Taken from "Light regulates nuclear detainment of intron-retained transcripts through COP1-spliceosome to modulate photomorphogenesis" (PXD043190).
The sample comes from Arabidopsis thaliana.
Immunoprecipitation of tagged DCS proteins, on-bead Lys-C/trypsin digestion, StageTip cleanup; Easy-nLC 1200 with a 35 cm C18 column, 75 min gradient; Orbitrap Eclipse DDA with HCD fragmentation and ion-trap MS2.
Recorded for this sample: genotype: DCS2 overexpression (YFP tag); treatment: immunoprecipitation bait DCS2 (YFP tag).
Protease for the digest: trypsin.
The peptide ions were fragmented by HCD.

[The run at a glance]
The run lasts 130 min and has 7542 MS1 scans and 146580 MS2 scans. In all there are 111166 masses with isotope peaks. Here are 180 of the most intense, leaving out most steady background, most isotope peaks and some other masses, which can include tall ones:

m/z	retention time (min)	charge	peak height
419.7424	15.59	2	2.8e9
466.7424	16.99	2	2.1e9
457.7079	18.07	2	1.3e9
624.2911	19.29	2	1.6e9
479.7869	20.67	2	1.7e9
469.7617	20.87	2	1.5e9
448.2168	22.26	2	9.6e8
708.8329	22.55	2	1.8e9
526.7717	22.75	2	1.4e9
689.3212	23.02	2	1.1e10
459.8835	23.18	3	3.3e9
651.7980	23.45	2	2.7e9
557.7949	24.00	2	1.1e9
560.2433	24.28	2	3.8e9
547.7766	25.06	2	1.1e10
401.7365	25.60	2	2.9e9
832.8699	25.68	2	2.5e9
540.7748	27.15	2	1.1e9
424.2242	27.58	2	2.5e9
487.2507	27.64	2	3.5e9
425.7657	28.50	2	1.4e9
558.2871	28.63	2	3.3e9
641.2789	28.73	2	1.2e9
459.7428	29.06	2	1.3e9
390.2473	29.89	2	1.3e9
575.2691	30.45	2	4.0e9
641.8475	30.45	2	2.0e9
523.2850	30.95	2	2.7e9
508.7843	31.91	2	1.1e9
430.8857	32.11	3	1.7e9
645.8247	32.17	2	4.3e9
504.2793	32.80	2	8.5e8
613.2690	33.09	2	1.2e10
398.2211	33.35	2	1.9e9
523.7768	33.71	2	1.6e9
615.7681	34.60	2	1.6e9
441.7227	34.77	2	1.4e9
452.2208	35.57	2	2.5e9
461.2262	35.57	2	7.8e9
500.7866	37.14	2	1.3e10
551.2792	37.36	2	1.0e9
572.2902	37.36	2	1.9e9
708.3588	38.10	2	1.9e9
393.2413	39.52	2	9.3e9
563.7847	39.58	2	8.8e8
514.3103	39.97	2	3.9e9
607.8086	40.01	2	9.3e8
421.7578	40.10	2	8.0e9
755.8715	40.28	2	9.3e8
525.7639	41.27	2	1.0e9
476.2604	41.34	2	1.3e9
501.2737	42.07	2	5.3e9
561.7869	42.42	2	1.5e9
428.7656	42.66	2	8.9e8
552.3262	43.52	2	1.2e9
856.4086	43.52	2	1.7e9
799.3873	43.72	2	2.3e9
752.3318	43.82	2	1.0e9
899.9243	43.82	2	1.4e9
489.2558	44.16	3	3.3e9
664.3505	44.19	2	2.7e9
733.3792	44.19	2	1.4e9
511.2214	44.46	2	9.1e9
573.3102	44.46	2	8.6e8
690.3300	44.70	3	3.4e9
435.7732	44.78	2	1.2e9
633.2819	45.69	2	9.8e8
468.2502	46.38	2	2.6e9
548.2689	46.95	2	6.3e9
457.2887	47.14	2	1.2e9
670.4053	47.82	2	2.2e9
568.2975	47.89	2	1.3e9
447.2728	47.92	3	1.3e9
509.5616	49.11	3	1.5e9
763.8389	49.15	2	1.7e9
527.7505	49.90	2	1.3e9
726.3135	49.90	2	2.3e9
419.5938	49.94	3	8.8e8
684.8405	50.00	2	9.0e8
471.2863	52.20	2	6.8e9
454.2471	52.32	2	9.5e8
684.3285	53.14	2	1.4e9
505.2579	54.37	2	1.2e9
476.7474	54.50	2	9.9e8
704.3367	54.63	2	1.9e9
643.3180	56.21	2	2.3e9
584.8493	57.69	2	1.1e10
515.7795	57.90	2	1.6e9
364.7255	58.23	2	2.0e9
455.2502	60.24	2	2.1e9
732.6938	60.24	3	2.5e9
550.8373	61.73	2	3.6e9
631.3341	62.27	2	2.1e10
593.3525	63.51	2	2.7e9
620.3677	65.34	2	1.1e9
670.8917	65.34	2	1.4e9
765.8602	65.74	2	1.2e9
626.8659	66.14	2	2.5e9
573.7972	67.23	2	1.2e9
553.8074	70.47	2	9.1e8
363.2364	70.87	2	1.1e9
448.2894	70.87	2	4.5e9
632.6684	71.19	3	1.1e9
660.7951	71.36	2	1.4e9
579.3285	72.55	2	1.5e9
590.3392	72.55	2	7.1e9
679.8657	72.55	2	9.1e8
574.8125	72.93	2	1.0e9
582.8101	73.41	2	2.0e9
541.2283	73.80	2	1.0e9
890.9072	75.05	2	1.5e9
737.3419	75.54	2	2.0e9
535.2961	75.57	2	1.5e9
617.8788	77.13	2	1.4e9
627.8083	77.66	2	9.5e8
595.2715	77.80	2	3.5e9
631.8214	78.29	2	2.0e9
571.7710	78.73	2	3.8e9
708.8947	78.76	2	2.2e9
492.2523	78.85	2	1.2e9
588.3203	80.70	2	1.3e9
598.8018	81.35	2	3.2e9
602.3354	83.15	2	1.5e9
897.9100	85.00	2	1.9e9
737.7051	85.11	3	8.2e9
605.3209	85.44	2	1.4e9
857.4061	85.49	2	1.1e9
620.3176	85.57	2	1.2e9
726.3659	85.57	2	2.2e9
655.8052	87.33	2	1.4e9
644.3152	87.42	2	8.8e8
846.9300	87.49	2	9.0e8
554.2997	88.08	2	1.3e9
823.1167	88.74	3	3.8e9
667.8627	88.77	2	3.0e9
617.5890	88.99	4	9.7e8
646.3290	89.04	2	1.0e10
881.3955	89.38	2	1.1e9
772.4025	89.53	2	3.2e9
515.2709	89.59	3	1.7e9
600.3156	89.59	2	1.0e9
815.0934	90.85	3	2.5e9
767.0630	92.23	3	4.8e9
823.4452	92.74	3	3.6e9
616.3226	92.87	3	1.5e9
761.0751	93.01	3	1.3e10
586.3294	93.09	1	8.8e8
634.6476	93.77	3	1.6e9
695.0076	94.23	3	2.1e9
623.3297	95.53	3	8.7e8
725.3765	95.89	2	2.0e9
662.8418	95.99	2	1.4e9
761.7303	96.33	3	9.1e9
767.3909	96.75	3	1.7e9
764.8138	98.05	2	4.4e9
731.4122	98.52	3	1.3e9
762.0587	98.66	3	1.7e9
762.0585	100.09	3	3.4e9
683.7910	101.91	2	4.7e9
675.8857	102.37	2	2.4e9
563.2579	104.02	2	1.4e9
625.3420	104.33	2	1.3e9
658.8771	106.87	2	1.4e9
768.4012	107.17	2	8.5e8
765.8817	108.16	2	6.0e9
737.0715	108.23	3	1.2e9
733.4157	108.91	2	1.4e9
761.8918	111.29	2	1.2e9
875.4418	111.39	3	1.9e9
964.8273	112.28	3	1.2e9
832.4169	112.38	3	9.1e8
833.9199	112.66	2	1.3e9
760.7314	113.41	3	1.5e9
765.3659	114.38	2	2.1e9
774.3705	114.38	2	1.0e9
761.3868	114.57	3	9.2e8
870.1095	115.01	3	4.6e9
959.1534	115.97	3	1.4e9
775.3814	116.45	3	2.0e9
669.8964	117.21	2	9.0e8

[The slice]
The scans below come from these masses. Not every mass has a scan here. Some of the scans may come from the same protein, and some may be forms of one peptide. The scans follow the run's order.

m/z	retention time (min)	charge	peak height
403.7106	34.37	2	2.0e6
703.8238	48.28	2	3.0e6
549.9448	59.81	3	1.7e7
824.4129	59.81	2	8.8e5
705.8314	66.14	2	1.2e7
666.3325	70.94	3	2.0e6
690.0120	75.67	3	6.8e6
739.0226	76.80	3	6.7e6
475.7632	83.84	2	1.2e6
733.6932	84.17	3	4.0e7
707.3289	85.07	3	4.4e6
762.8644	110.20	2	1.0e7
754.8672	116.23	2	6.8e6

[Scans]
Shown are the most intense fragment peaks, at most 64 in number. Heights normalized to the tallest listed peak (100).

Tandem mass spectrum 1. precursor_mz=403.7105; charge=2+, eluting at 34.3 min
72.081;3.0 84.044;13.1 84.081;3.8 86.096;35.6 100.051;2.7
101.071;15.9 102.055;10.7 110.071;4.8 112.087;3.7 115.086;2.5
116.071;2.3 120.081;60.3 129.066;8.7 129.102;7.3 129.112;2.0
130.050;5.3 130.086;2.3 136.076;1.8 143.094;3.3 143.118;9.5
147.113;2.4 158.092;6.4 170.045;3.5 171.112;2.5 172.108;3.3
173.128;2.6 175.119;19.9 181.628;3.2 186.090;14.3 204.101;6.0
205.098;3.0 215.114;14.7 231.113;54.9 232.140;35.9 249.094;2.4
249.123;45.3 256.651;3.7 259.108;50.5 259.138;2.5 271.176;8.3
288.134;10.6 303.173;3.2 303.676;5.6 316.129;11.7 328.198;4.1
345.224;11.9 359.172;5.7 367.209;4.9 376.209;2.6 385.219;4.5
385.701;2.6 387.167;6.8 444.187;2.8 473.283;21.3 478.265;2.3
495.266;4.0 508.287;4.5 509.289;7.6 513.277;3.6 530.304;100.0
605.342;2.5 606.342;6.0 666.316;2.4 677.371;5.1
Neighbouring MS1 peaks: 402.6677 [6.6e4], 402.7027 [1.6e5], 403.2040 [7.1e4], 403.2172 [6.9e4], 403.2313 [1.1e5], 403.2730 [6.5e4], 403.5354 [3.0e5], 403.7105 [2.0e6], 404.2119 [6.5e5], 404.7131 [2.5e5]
Best match: EFGAGIGR
Match confidence: 0.99
Assigned peaks: 175.12 [y1], 232.14 [y2], 345.22 [y3], 473.28 [y5], 530.30 [y6], 677.37 [y7], 158.09 [y1-NH3], 215.11 [y2-NH3], 328.20 [y3-NH3], 385.22 [y4-NH3], 513.28 [y6-NH3], 259.11 [b2-H2O], 316.13 [b3-H2O], 387.17 [b4-H2O], 444.19 [b5-H2O], 102.06 [a1], 249.12 [a2], 101.07 [int. GA-CO], 129.07 [int. GA], 143.12 [int. GI-CO], 171.11 [int. GI], 205.10 [int. FG], 84.04 [immonium E-H2O], 86.10 [immonium L/I], 112.09 [immonium R-NH3], 120.08 [immonium F], 129.11 [immonium R]

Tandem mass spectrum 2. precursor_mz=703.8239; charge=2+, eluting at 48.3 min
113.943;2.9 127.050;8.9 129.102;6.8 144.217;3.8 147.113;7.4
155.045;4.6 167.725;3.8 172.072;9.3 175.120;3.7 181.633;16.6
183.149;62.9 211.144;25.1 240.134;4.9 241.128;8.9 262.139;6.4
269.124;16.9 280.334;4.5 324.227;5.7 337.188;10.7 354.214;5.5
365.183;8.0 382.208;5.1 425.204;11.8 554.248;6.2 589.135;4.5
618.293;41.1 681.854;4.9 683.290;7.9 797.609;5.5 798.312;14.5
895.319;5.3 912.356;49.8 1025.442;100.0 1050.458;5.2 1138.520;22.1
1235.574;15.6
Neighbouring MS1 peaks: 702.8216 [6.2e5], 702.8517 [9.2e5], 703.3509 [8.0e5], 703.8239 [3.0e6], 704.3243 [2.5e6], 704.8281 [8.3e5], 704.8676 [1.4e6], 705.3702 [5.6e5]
Best match: GNPILNDEEYDK
Match confidence: 0.99
Assigned peaks: 147.11 [y1], 262.14 [y2], 425.20 [y3], 554.25 [y4], 683.29 [y5], 798.31 [y6], 912.36 [y7], 1025.44 [y8], 1138.52 [y9], 1235.57 [y10], 618.29 [y10^2], 172.07 [b2], 269.12 [b3], 382.21 [b4], 129.10 [y1-H2O], 155.05 [b2-NH3], 365.18 [b4-NH3], 241.13 [a3], 354.21 [a4], 183.15 [int. PI-CO], 211.14 [int. PI], 324.23 [int. PIL]

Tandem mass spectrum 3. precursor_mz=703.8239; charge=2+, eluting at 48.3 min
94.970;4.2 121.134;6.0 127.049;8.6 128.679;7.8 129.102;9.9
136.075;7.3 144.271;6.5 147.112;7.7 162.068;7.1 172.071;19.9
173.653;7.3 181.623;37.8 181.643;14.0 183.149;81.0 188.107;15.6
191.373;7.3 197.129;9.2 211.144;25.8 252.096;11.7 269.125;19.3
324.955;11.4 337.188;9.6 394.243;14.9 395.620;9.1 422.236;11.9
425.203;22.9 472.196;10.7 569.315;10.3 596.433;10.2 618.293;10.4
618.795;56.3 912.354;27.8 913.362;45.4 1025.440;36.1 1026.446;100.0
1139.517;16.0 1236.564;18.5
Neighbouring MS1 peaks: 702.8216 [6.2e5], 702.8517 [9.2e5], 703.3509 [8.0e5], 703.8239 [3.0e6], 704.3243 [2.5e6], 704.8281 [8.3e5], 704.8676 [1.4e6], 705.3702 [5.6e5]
Same precursor as scan 2 and at about the same time. The peaks in common include scan 2's b2, b3, y1, y3, y7, y8 and y10^2.
Best match: GNPILNDEEYDK
Match confidence: 0.99
Assigned peaks: 147.11 [y1], 425.20 [y3], 912.35 [y7], 1025.44 [y8], 618.29 [y10^2], 172.07 [b2], 269.13 [b3], 129.10 [y1-H2O], 252.10 [b3-NH3], 136.08 [immonium Y]

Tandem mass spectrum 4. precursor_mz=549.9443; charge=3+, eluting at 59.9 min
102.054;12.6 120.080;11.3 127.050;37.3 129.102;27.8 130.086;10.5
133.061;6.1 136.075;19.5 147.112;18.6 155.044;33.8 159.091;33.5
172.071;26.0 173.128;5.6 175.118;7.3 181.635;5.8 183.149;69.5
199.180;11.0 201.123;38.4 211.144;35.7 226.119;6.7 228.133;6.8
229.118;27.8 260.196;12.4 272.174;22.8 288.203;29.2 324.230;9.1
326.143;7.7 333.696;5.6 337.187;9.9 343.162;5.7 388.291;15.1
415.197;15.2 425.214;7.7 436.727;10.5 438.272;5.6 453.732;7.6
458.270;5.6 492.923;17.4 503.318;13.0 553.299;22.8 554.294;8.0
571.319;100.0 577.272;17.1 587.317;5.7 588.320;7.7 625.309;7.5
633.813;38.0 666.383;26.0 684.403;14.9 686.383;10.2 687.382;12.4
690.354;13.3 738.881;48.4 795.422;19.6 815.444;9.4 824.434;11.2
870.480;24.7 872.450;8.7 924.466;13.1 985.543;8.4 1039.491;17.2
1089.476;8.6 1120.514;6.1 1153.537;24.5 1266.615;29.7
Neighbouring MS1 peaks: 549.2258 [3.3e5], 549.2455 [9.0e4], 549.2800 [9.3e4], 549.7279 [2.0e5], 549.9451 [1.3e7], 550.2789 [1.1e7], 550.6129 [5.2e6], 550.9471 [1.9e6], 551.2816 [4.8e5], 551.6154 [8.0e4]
Relative to scan 2, the neutral mass is about 241.18 Da heavier. Recurring here: that scan's b2 and y1. Shifted by that mass: that scan's y2 to 503.32 (y4 here), y3 to 666.38 (y5 here), y4 to 795.42 (y6 here), y5 to 924.47 (y7 here), y6 to 1039.49 (y8 here).
Best match: GNPILNDEEYDKLK
Match confidence: 0.99
Assigned peaks: 147.11 [y1], 260.20 [y2], 388.29 [y3], 503.32 [y4], 666.38 [y5], 333.70 [y5^2], 795.42 [y6], 924.47 [y7], 1039.49 [y8], 1153.54 [y9], 577.27 [y9^2], 1266.62 [y10], 633.81 [y10^2], 690.35 [y11^2], 738.88 [y12^2], 492.92 [y12^3], 172.07 [b2], 129.10 [y1-H2O], 130.09 [y1-NH3], 453.73 [y7-H2O^2], 155.04 [b2-NH3], 324.23 [int. PIL], 343.16 [int. LND], 438.27 [int. NPIL], 553.30 [int. PILND], 102.05 [immonium E], 136.08 [immonium Y]

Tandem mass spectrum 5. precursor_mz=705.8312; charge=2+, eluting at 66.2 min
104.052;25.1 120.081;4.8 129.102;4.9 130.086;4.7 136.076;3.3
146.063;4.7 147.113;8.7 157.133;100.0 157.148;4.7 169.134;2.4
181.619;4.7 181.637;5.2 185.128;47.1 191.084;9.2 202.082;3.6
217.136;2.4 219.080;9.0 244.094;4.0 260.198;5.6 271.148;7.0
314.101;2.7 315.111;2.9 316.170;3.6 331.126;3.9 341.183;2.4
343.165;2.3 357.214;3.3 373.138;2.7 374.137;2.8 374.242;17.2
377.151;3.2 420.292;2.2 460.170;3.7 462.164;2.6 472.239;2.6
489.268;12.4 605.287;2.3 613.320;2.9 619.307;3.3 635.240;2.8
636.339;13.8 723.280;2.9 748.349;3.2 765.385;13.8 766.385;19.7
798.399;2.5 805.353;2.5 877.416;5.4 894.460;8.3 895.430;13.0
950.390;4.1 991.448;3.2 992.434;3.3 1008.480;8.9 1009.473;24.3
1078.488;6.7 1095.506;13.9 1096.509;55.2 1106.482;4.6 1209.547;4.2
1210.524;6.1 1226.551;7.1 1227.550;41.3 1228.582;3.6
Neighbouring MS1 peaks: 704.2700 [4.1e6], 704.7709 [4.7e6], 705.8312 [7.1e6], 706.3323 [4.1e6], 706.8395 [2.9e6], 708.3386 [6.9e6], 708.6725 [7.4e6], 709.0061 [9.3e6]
Best match: AIMSNEEFDNLK
Match confidence: 0.99
Assigned peaks: 147.11 [y1], 260.20 [y2], 374.24 [y3], 489.27 [y4], 636.34 [y5], 765.39 [y6], 1008.48 [y8], 1095.51 [y9], 1226.55 [y10], 185.13 [b2], 316.17 [b3], 129.10 [y1-H2O], 130.09 [y1-NH3], 357.21 [y3-NH3], 472.24 [y4-NH3], 619.31 [y5-NH3], 748.35 [y6-NH3], 877.42 [y7-NH3], 991.45 [y8-NH3], 1078.49 [y9-NH3], 157.13 [a2], 191.08 [int. MS-CO], 202.08 [int. SN], 219.08 [int. MS], 244.09 [int. NE], 331.13 [int. SNE], 343.17 [int. DNL], 373.14 [int. NEE], 377.15 [int. FDN], 460.17 [int. SNEE], 104.05 [immonium M], 120.08 [immonium F]

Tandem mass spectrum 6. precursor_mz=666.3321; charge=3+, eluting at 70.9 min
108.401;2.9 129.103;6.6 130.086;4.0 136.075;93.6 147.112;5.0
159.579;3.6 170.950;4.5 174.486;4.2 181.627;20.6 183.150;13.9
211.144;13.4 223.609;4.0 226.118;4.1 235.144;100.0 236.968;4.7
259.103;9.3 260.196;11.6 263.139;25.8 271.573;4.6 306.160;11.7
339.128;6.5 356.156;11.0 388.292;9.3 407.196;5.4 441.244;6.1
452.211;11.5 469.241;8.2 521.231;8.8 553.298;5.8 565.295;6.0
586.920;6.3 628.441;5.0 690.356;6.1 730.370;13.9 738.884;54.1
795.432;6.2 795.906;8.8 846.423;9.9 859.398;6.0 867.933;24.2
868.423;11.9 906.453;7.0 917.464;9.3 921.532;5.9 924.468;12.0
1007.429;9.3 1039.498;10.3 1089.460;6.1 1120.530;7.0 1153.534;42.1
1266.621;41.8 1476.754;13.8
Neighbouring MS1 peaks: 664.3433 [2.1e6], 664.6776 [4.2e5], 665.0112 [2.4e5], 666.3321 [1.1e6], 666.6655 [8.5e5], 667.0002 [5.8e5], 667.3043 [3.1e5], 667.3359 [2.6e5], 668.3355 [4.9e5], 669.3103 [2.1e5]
Compared with scan 4, the neutral mass is about 349.16 Da heavier. Recurring here: that scan's y3, y6, y7, y8, y9, y10, y11^2 and y12^2. Moved by the same mass: that scan's b2 to 521.23 (b5 here).
Best match: YVSGNPILNDEEYDKLK
Match confidence: 0.99
Assigned peaks: 147.11 [y1], 260.20 [y2], 388.29 [y3], 795.43 [y6], 924.47 [y7], 1039.50 [y8], 1153.53 [y9], 1266.62 [y10], 690.36 [y11^2], 1476.75 [y12], 738.88 [y12^2], 795.91 [y13^2], 867.93 [y15^2], 917.46 [y16^2], 263.14 [b2], 407.20 [b4], 521.23 [b5], 129.10 [y1-H2O], 130.09 [y1-NH3], 906.45 [y7-H2O], 730.37 [y12-NH3^2], 235.14 [a2], 183.15 [int. PI-CO], 211.14 [int. PI], 259.10 [int. SGN], 356.16 [int. SGNP], 553.30 [int. PILND], 136.08 [immonium Y]

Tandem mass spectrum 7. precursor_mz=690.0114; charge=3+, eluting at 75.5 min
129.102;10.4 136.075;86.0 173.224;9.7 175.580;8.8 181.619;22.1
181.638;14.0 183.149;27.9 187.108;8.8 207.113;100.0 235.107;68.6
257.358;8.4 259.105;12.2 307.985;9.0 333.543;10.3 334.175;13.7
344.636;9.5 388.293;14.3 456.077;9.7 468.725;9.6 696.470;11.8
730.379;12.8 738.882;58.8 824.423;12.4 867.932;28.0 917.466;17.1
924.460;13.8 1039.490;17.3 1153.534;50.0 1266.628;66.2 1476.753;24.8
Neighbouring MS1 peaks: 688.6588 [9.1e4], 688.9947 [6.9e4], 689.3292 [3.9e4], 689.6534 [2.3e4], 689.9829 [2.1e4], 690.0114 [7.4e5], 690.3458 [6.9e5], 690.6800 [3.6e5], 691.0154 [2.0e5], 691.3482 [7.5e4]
Compared with scan 6, this peptide measures about 71.04 Da heavier. Shared peaks include scan 6's y7, y8, y9, y10, y12, y12^2, y15^2 and y16^2. Shifted by that mass: scan 6's b2 to 334.18 (b3 here).
Best match: AYVSGNPILNDEEYDKLK
Match confidence: 0.99
Assigned peaks: 388.29 [y3], 924.46 [y7], 1039.49 [y8], 1153.53 [y9], 1266.63 [y10], 1476.75 [y12], 738.88 [y12^2], 824.42 [y14^2], 867.93 [y15^2], 917.47 [y16^2], 235.11 [b2], 334.18 [b3], 129.10 [y1-H2O], 730.38 [y12-NH3^2], 207.11 [a2], 187.11 [int. VS], 259.11 [int. SGN], 136.08 [immonium Y]

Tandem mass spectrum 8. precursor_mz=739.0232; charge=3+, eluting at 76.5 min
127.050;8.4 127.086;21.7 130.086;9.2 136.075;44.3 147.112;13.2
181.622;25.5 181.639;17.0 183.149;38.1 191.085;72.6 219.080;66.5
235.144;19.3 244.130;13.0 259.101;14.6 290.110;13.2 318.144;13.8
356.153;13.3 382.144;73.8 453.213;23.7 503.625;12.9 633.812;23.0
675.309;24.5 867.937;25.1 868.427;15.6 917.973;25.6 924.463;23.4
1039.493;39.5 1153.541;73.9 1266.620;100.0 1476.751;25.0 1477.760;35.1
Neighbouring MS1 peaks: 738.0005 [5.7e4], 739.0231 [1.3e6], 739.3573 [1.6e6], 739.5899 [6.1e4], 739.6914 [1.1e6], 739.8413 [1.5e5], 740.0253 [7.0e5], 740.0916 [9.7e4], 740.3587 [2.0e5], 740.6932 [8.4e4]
Against scan 7, the neutral mass is about 147.04 Da heavier. Recurring here: scan 7's y7, y8, y9, y10, y12 and y15^2. Shifted by that mass: that scan's b2 to 382.14 (b3 here).
Best match: M(ox)AYVSGNPILNDEEYDKLK
Match confidence: 0.99
Assigned peaks: 147.11 [y1], 924.46 [y7], 1039.49 [y8], 1153.54 [y9], 1266.62 [y10], 633.81 [y10^2], 1476.75 [y12], 867.94 [y15^2], 219.08 [b2], 382.14 [b3], 130.09 [y1-NH3], 318.14 [b3-CH4SO], 675.31 [b7-CH4SO], 191.09 [a2], 244.13 [int. DK], 356.15 [int. SGNP], 136.08 [immonium Y], 1477.76 [y12 isotope]

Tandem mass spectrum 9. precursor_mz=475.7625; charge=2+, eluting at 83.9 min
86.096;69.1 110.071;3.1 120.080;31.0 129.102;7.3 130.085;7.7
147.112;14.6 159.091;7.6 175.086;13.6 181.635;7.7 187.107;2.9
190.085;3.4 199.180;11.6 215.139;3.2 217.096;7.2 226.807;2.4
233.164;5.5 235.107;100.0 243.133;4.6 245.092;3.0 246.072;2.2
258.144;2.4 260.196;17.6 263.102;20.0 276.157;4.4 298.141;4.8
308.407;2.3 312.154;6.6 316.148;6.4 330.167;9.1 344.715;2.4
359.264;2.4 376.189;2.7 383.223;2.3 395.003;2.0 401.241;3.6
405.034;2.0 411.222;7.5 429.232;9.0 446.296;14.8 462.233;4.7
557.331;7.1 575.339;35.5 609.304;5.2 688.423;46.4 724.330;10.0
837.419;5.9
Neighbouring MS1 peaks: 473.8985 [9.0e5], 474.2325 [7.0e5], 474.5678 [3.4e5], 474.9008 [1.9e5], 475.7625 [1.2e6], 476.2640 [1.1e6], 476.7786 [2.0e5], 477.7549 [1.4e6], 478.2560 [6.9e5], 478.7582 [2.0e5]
Best match: DFIESVIK
Match confidence: 0.99
Assigned peaks: 147.11 [y1], 260.20 [y2], 359.26 [y3], 446.30 [y4], 575.34 [y5], 688.42 [y6], 344.72 [y6^2], 263.10 [b2], 376.19 [b3], 129.10 [y1-H2O], 130.09 [y1-NH3], 215.14 [y4-NH3^2], 557.33 [y5-H2O], 245.09 [b2-H2O], 235.11 [a2], 187.11 [int. SV], 243.13 [int. IE], 298.14 [int. ESV-H2O], 312.15 [int. IES-H2O], 316.15 [int. ESV], 330.17 [int. IES], 429.23 [int. IESV], 86.10 [immonium L/I], 120.08 [immonium F]

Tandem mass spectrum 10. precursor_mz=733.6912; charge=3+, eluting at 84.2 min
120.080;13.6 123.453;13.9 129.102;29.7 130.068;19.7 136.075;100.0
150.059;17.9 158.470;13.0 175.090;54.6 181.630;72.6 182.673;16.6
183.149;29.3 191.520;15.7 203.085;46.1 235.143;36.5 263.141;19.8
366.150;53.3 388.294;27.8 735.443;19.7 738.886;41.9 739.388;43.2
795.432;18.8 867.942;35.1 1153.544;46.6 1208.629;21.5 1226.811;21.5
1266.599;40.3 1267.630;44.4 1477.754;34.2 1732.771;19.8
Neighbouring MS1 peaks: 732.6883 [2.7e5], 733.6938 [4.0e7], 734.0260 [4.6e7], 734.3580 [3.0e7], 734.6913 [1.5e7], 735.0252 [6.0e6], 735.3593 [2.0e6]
Against scan 8, this peptide measures about 16.00 Da lighter. Shared peaks include that scan's y9 and y15^2. Shifted by that mass: that scan's b2 to 203.09, b3 to 366.15.
Best match: MAYVSGNPILNDEEYDKLK
Match confidence: 0.90
Assigned peaks: 388.29 [y3], 795.43 [y6], 1153.54 [y9], 738.89 [y12^2], 867.94 [y15^2], 203.09 [b2], 366.15 [b3], 129.10 [y1-H2O], 175.09 [a2], 235.14 [int. YV-CO], 263.14 [int. YV], 136.08 [immonium Y], 739.39 [y12^2 isotope]

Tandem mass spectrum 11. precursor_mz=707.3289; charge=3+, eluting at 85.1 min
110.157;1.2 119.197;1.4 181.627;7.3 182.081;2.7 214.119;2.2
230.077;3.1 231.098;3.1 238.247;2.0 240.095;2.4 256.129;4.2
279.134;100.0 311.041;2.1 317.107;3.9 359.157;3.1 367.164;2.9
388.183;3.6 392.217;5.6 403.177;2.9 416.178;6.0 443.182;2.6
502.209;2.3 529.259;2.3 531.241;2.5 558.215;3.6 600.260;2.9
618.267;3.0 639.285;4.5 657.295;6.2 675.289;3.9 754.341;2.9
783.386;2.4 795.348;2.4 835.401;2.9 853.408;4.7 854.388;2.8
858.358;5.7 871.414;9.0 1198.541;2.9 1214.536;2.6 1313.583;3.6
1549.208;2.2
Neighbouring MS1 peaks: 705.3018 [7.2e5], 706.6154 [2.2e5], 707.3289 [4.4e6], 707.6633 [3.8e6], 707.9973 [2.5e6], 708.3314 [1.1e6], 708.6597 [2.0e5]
Best match: ATTEQSGPVGGDNVDSNVLPY
Match confidence: 0.99
Assigned peaks: 182.08 [y1], 279.13 [y2], 392.22 [y3], 403.18 [b4], 531.24 [b5], 618.27 [b6], 675.29 [b7], 871.41 [b9], 1214.54 [b13], 1313.58 [b14], 256.13 [b3-H2O], 600.26 [b6-H2O], 657.30 [b7-H2O], 754.34 [b8-H2O], 853.41 [b9-H2O], 854.39 [b9-NH3], 214.12 [int. NV], 230.08 [int. DN], 231.10 [int. TE], 317.11 [int. DSN], 359.16 [int. TEQ], 416.18 [int. NVDS]

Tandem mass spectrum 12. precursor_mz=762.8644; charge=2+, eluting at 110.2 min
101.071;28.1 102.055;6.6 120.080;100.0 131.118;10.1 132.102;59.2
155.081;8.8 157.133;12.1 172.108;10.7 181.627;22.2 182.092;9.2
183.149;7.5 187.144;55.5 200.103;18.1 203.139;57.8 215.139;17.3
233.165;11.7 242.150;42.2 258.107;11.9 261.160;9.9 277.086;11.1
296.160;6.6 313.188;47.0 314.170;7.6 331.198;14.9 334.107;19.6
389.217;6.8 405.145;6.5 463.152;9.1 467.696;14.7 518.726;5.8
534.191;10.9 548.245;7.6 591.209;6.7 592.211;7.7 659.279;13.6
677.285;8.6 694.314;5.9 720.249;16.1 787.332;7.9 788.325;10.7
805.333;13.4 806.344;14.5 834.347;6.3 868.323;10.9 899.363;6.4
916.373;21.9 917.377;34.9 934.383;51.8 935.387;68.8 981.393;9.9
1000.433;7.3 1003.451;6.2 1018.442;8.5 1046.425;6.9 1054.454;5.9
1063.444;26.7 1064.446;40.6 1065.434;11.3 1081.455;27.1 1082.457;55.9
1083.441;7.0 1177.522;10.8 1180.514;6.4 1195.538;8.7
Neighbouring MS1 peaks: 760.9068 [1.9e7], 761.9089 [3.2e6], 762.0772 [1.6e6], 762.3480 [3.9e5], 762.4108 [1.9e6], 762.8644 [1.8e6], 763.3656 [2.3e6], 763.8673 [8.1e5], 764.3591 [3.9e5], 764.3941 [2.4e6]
Best match: TIGEM(ox)EQEFLQAL
Match confidence: 0.99
Assigned peaks: 132.10 [y1], 203.14 [y2], 331.20 [y3], 215.14 [b2], 548.25 [b5], 677.29 [b6], 805.33 [b7], 934.38 [b8], 1081.46 [b9], 313.19 [y3-H2O], 314.17 [y3-NH3], 659.28 [b6-H2O], 787.33 [b7-H2O], 788.33 [b7-NH3], 916.37 [b8-H2O], 1063.44 [b9-H2O], 1177.52 [b10-NH3], 187.14 [a2], 172.11 [int. QA-CO], 200.10 [int. QA], 233.17 [int. FL-CO], 242.15 [int. LQ], 258.11 [int. EQ], 261.16 [int. FL], 277.09 [int. EM(ox)], 334.11 [int. GEM(ox)], 389.22 [int. FLQ], 405.15 [int. M(ox)EQ], 463.15 [int. GEM(ox)E], 534.19 [int. EM(ox)EQ], 101.07 [immonium Q], 102.06 [immonium E], 120.08 [immonium F]

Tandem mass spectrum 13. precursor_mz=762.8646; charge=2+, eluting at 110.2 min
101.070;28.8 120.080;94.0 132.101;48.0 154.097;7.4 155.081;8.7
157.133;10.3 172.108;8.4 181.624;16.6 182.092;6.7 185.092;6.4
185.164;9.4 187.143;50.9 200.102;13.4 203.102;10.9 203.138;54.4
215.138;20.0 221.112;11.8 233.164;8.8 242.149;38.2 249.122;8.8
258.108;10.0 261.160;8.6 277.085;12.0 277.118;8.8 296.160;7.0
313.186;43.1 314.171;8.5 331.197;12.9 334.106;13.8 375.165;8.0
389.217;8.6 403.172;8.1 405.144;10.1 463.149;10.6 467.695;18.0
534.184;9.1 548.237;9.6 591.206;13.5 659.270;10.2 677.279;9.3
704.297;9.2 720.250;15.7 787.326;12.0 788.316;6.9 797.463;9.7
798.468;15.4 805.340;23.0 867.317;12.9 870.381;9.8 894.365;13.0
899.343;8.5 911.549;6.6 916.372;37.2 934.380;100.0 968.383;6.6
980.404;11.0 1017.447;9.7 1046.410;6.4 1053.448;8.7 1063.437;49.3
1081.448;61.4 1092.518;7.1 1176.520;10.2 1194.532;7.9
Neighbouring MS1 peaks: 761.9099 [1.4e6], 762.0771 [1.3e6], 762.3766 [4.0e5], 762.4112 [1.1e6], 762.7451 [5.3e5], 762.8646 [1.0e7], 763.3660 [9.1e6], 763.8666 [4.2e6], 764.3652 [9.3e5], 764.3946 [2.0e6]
Same precursor as scan 12 and at about the same time. Shared peaks include that scan's b5, b6, b7, b8, b9, y1, y2 and y3.
Best match: TIGEM(ox)EQEFLQAL
Match confidence: 0.99
Assigned peaks: 132.10 [y1], 203.14 [y2], 331.20 [y3], 215.14 [b2], 548.24 [b5], 677.28 [b6], 805.34 [b7], 934.38 [b8], 1081.45 [b9], 1194.53 [b10], 313.19 [y3-H2O], 314.17 [y3-NH3], 659.27 [b6-H2O], 787.33 [b7-H2O], 788.32 [b7-NH3], 870.38 [b8-CH4SO], 916.37 [b8-H2O], 1017.45 [b9-CH4SO], 1063.44 [b9-H2O], 1176.52 [b10-H2O], 187.14 [a2], 1053.45 [a9], 172.11 [int. QA-CO], 200.10 [int. QA], 233.16 [int. FL-CO], 242.15 [int. LQ], 249.12 [int. EF-CO], 258.11 [int. EQ], 261.16 [int. FL], 277.09 [int. EM(ox)], 277.12 [int. EF], 334.11 [int. GEM(ox)], 389.22 [int. FLQ], 405.14 [int. M(ox)EQ], 463.15 [int. GEM(ox)E], 534.18 [int. EM(ox)EQ], 101.07 [immonium Q], 120.08 [immonium F]

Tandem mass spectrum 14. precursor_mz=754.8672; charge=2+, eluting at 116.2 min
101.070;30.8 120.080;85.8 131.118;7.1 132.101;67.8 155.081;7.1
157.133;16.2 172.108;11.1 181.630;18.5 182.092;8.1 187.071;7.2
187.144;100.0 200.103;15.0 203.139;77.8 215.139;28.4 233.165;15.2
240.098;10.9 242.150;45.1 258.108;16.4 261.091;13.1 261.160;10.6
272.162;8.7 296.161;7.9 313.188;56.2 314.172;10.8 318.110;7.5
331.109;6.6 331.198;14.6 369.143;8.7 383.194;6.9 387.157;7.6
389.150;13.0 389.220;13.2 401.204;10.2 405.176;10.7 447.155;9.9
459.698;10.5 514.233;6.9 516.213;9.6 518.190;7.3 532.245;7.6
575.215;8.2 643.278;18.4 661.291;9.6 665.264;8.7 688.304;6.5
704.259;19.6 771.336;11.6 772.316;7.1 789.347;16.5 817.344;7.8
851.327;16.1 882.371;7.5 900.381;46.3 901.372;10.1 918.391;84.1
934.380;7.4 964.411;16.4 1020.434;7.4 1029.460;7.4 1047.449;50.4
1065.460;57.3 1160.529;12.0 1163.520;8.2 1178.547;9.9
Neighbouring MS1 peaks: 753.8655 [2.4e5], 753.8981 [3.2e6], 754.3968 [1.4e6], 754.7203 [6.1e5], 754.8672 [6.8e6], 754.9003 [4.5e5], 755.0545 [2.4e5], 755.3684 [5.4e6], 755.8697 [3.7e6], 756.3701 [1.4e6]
Against scan 12, the neutral mass is about 15.99 Da lighter. Recurring here: that scan's b2, y1, y2 and y3. Moved by the same mass: scan 12's b5 to 532.25, b6 to 661.29, b7 to 789.35, b8 to 918.39, b9 to 1065.46.
Best match: TIGEMEQEFLQAL
Match confidence: 0.99
Assigned peaks: 132.10 [y1], 203.14 [y2], 331.20 [y3], 215.14 [b2], 272.16 [b3], 401.20 [b4], 532.25 [b5], 661.29 [b6], 789.35 [b7], 918.39 [b8], 1065.46 [b9], 1178.55 [b10], 313.19 [y3-H2O], 314.17 [y3-NH3], 383.19 [b4-H2O], 514.23 [b5-H2O], 643.28 [b6-H2O], 771.34 [b7-H2O], 772.32 [b7-NH3], 900.38 [b8-H2O], 901.37 [b8-NH3], 1047.45 [b9-H2O], 1160.53 [b10-H2O], 187.14 [a2], 172.11 [int. QA-CO], 187.07 [int. GE], 200.10 [int. QA], 233.17 [int. FL-CO], 240.10 [int. EQ-H2O], 242.15 [int. LQ], 258.11 [int. EQ], 261.09 [int. EM], 261.16 [int. FL], 318.11 [int. GEM], 389.15 [int. MEQ], 389.22 [int. FLQ], 405.18 [int. QEF], 447.16 [int. GEME], 518.19 [int. EMEQ], 101.07 [immonium Q], 120.08 [immonium F]

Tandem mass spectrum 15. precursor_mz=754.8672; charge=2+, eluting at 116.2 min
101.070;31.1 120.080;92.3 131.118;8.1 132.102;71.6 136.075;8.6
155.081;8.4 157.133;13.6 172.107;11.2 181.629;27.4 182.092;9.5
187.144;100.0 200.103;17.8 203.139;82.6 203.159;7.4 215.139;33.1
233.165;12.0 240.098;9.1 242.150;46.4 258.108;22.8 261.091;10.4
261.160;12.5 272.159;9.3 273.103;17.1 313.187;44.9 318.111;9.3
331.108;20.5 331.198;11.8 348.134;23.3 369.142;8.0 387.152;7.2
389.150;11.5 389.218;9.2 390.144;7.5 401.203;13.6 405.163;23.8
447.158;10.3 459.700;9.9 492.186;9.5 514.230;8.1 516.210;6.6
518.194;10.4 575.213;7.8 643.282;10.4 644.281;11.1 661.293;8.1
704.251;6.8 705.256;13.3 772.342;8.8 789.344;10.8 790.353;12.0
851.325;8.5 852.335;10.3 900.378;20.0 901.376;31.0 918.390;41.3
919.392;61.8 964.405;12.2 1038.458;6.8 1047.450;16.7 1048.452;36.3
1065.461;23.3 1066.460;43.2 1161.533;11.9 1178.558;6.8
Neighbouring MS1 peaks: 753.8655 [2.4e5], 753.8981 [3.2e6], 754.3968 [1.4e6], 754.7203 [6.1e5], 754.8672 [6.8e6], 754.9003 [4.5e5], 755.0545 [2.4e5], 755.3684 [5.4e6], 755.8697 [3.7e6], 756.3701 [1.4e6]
Same precursor as scan 14 and at about the same time. Recurring here: scan 14's b4, b6, b7, b8, b9, y1, y2 and y3.
Best match: TIGEMEQEFLQAL
Match confidence: 0.99
Assigned peaks: 132.10 [y1], 203.14 [y2], 331.20 [y3], 215.14 [b2], 272.16 [b3], 401.20 [b4], 661.29 [b6], 789.34 [b7], 918.39 [b8], 1065.46 [b9], 313.19 [y3-H2O], 514.23 [b5-H2O], 643.28 [b6-H2O], 900.38 [b8-H2O], 1047.45 [b9-H2O], 187.14 [a2], 172.11 [int. QA-CO], 200.10 [int. QA], 233.17 [int. FL-CO], 240.10 [int. EQ-H2O], 242.15 [int. LQ], 258.11 [int. EQ], 261.09 [int. EM], 261.16 [int. FL], 318.11 [int. GEM], 369.14 [int. EQE-H2O], 387.15 [int. EQE], 389.15 [int. MEQ], 389.22 [int. FLQ], 447.16 [int. GEME], 518.19 [int. EMEQ], 101.07 [immonium Q], 120.08 [immonium F]

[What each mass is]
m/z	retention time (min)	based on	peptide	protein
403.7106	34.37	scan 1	EFGAGIGR	NMT3
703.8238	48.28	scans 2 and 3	GNPILNDEEYDK	PGRL1A
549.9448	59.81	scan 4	GNPILNDEEYDKLK	PGRL1A
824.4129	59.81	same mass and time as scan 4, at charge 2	GNPILNDEEYDKLK	PGRL1A
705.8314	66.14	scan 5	AIMSNEEFDNLK	PGRL1A (or a close relative)
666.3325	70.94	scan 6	YVSGNPILNDEEYDKLK	PGRL1A
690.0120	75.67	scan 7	AYVSGNPILNDEEYDKLK	PGRL1A
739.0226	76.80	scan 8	M(ox)AYVSGNPILNDEEYDKLK	PGRL1A
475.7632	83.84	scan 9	DFIESVIK	NMT3
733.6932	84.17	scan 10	MAYVSGNPILNDEEYDKLK	PGRL1A
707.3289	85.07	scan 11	ATTEQSGPVGGDNVDSNVLPY	PGRL1A
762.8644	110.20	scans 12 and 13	TIGEM(ox)EQEFLQAL	PGRL1A
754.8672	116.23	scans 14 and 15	TIGEMEQEFLQAL	PGRL1A

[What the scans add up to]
- Scans 1 and 9: 2 peptides of Phosphoethanolamine N-methyltransferase 3 (NMT3, Q9C6B9). These scans cover residues 58-65 and 81-88 of its 490 residues.
- Scans 2, 3, 4, 5, 6, 7, 8, 10, 11, 12, 13, 14 and 15: 8 peptides of PGR5-like protein 1A, chloroplastic (PGRL1A, Q8H112). These scans cover residues 61-81, 91-103, 112-123 and 148-166 of its 324 residues. 1 of the peptides could also come from a close relative.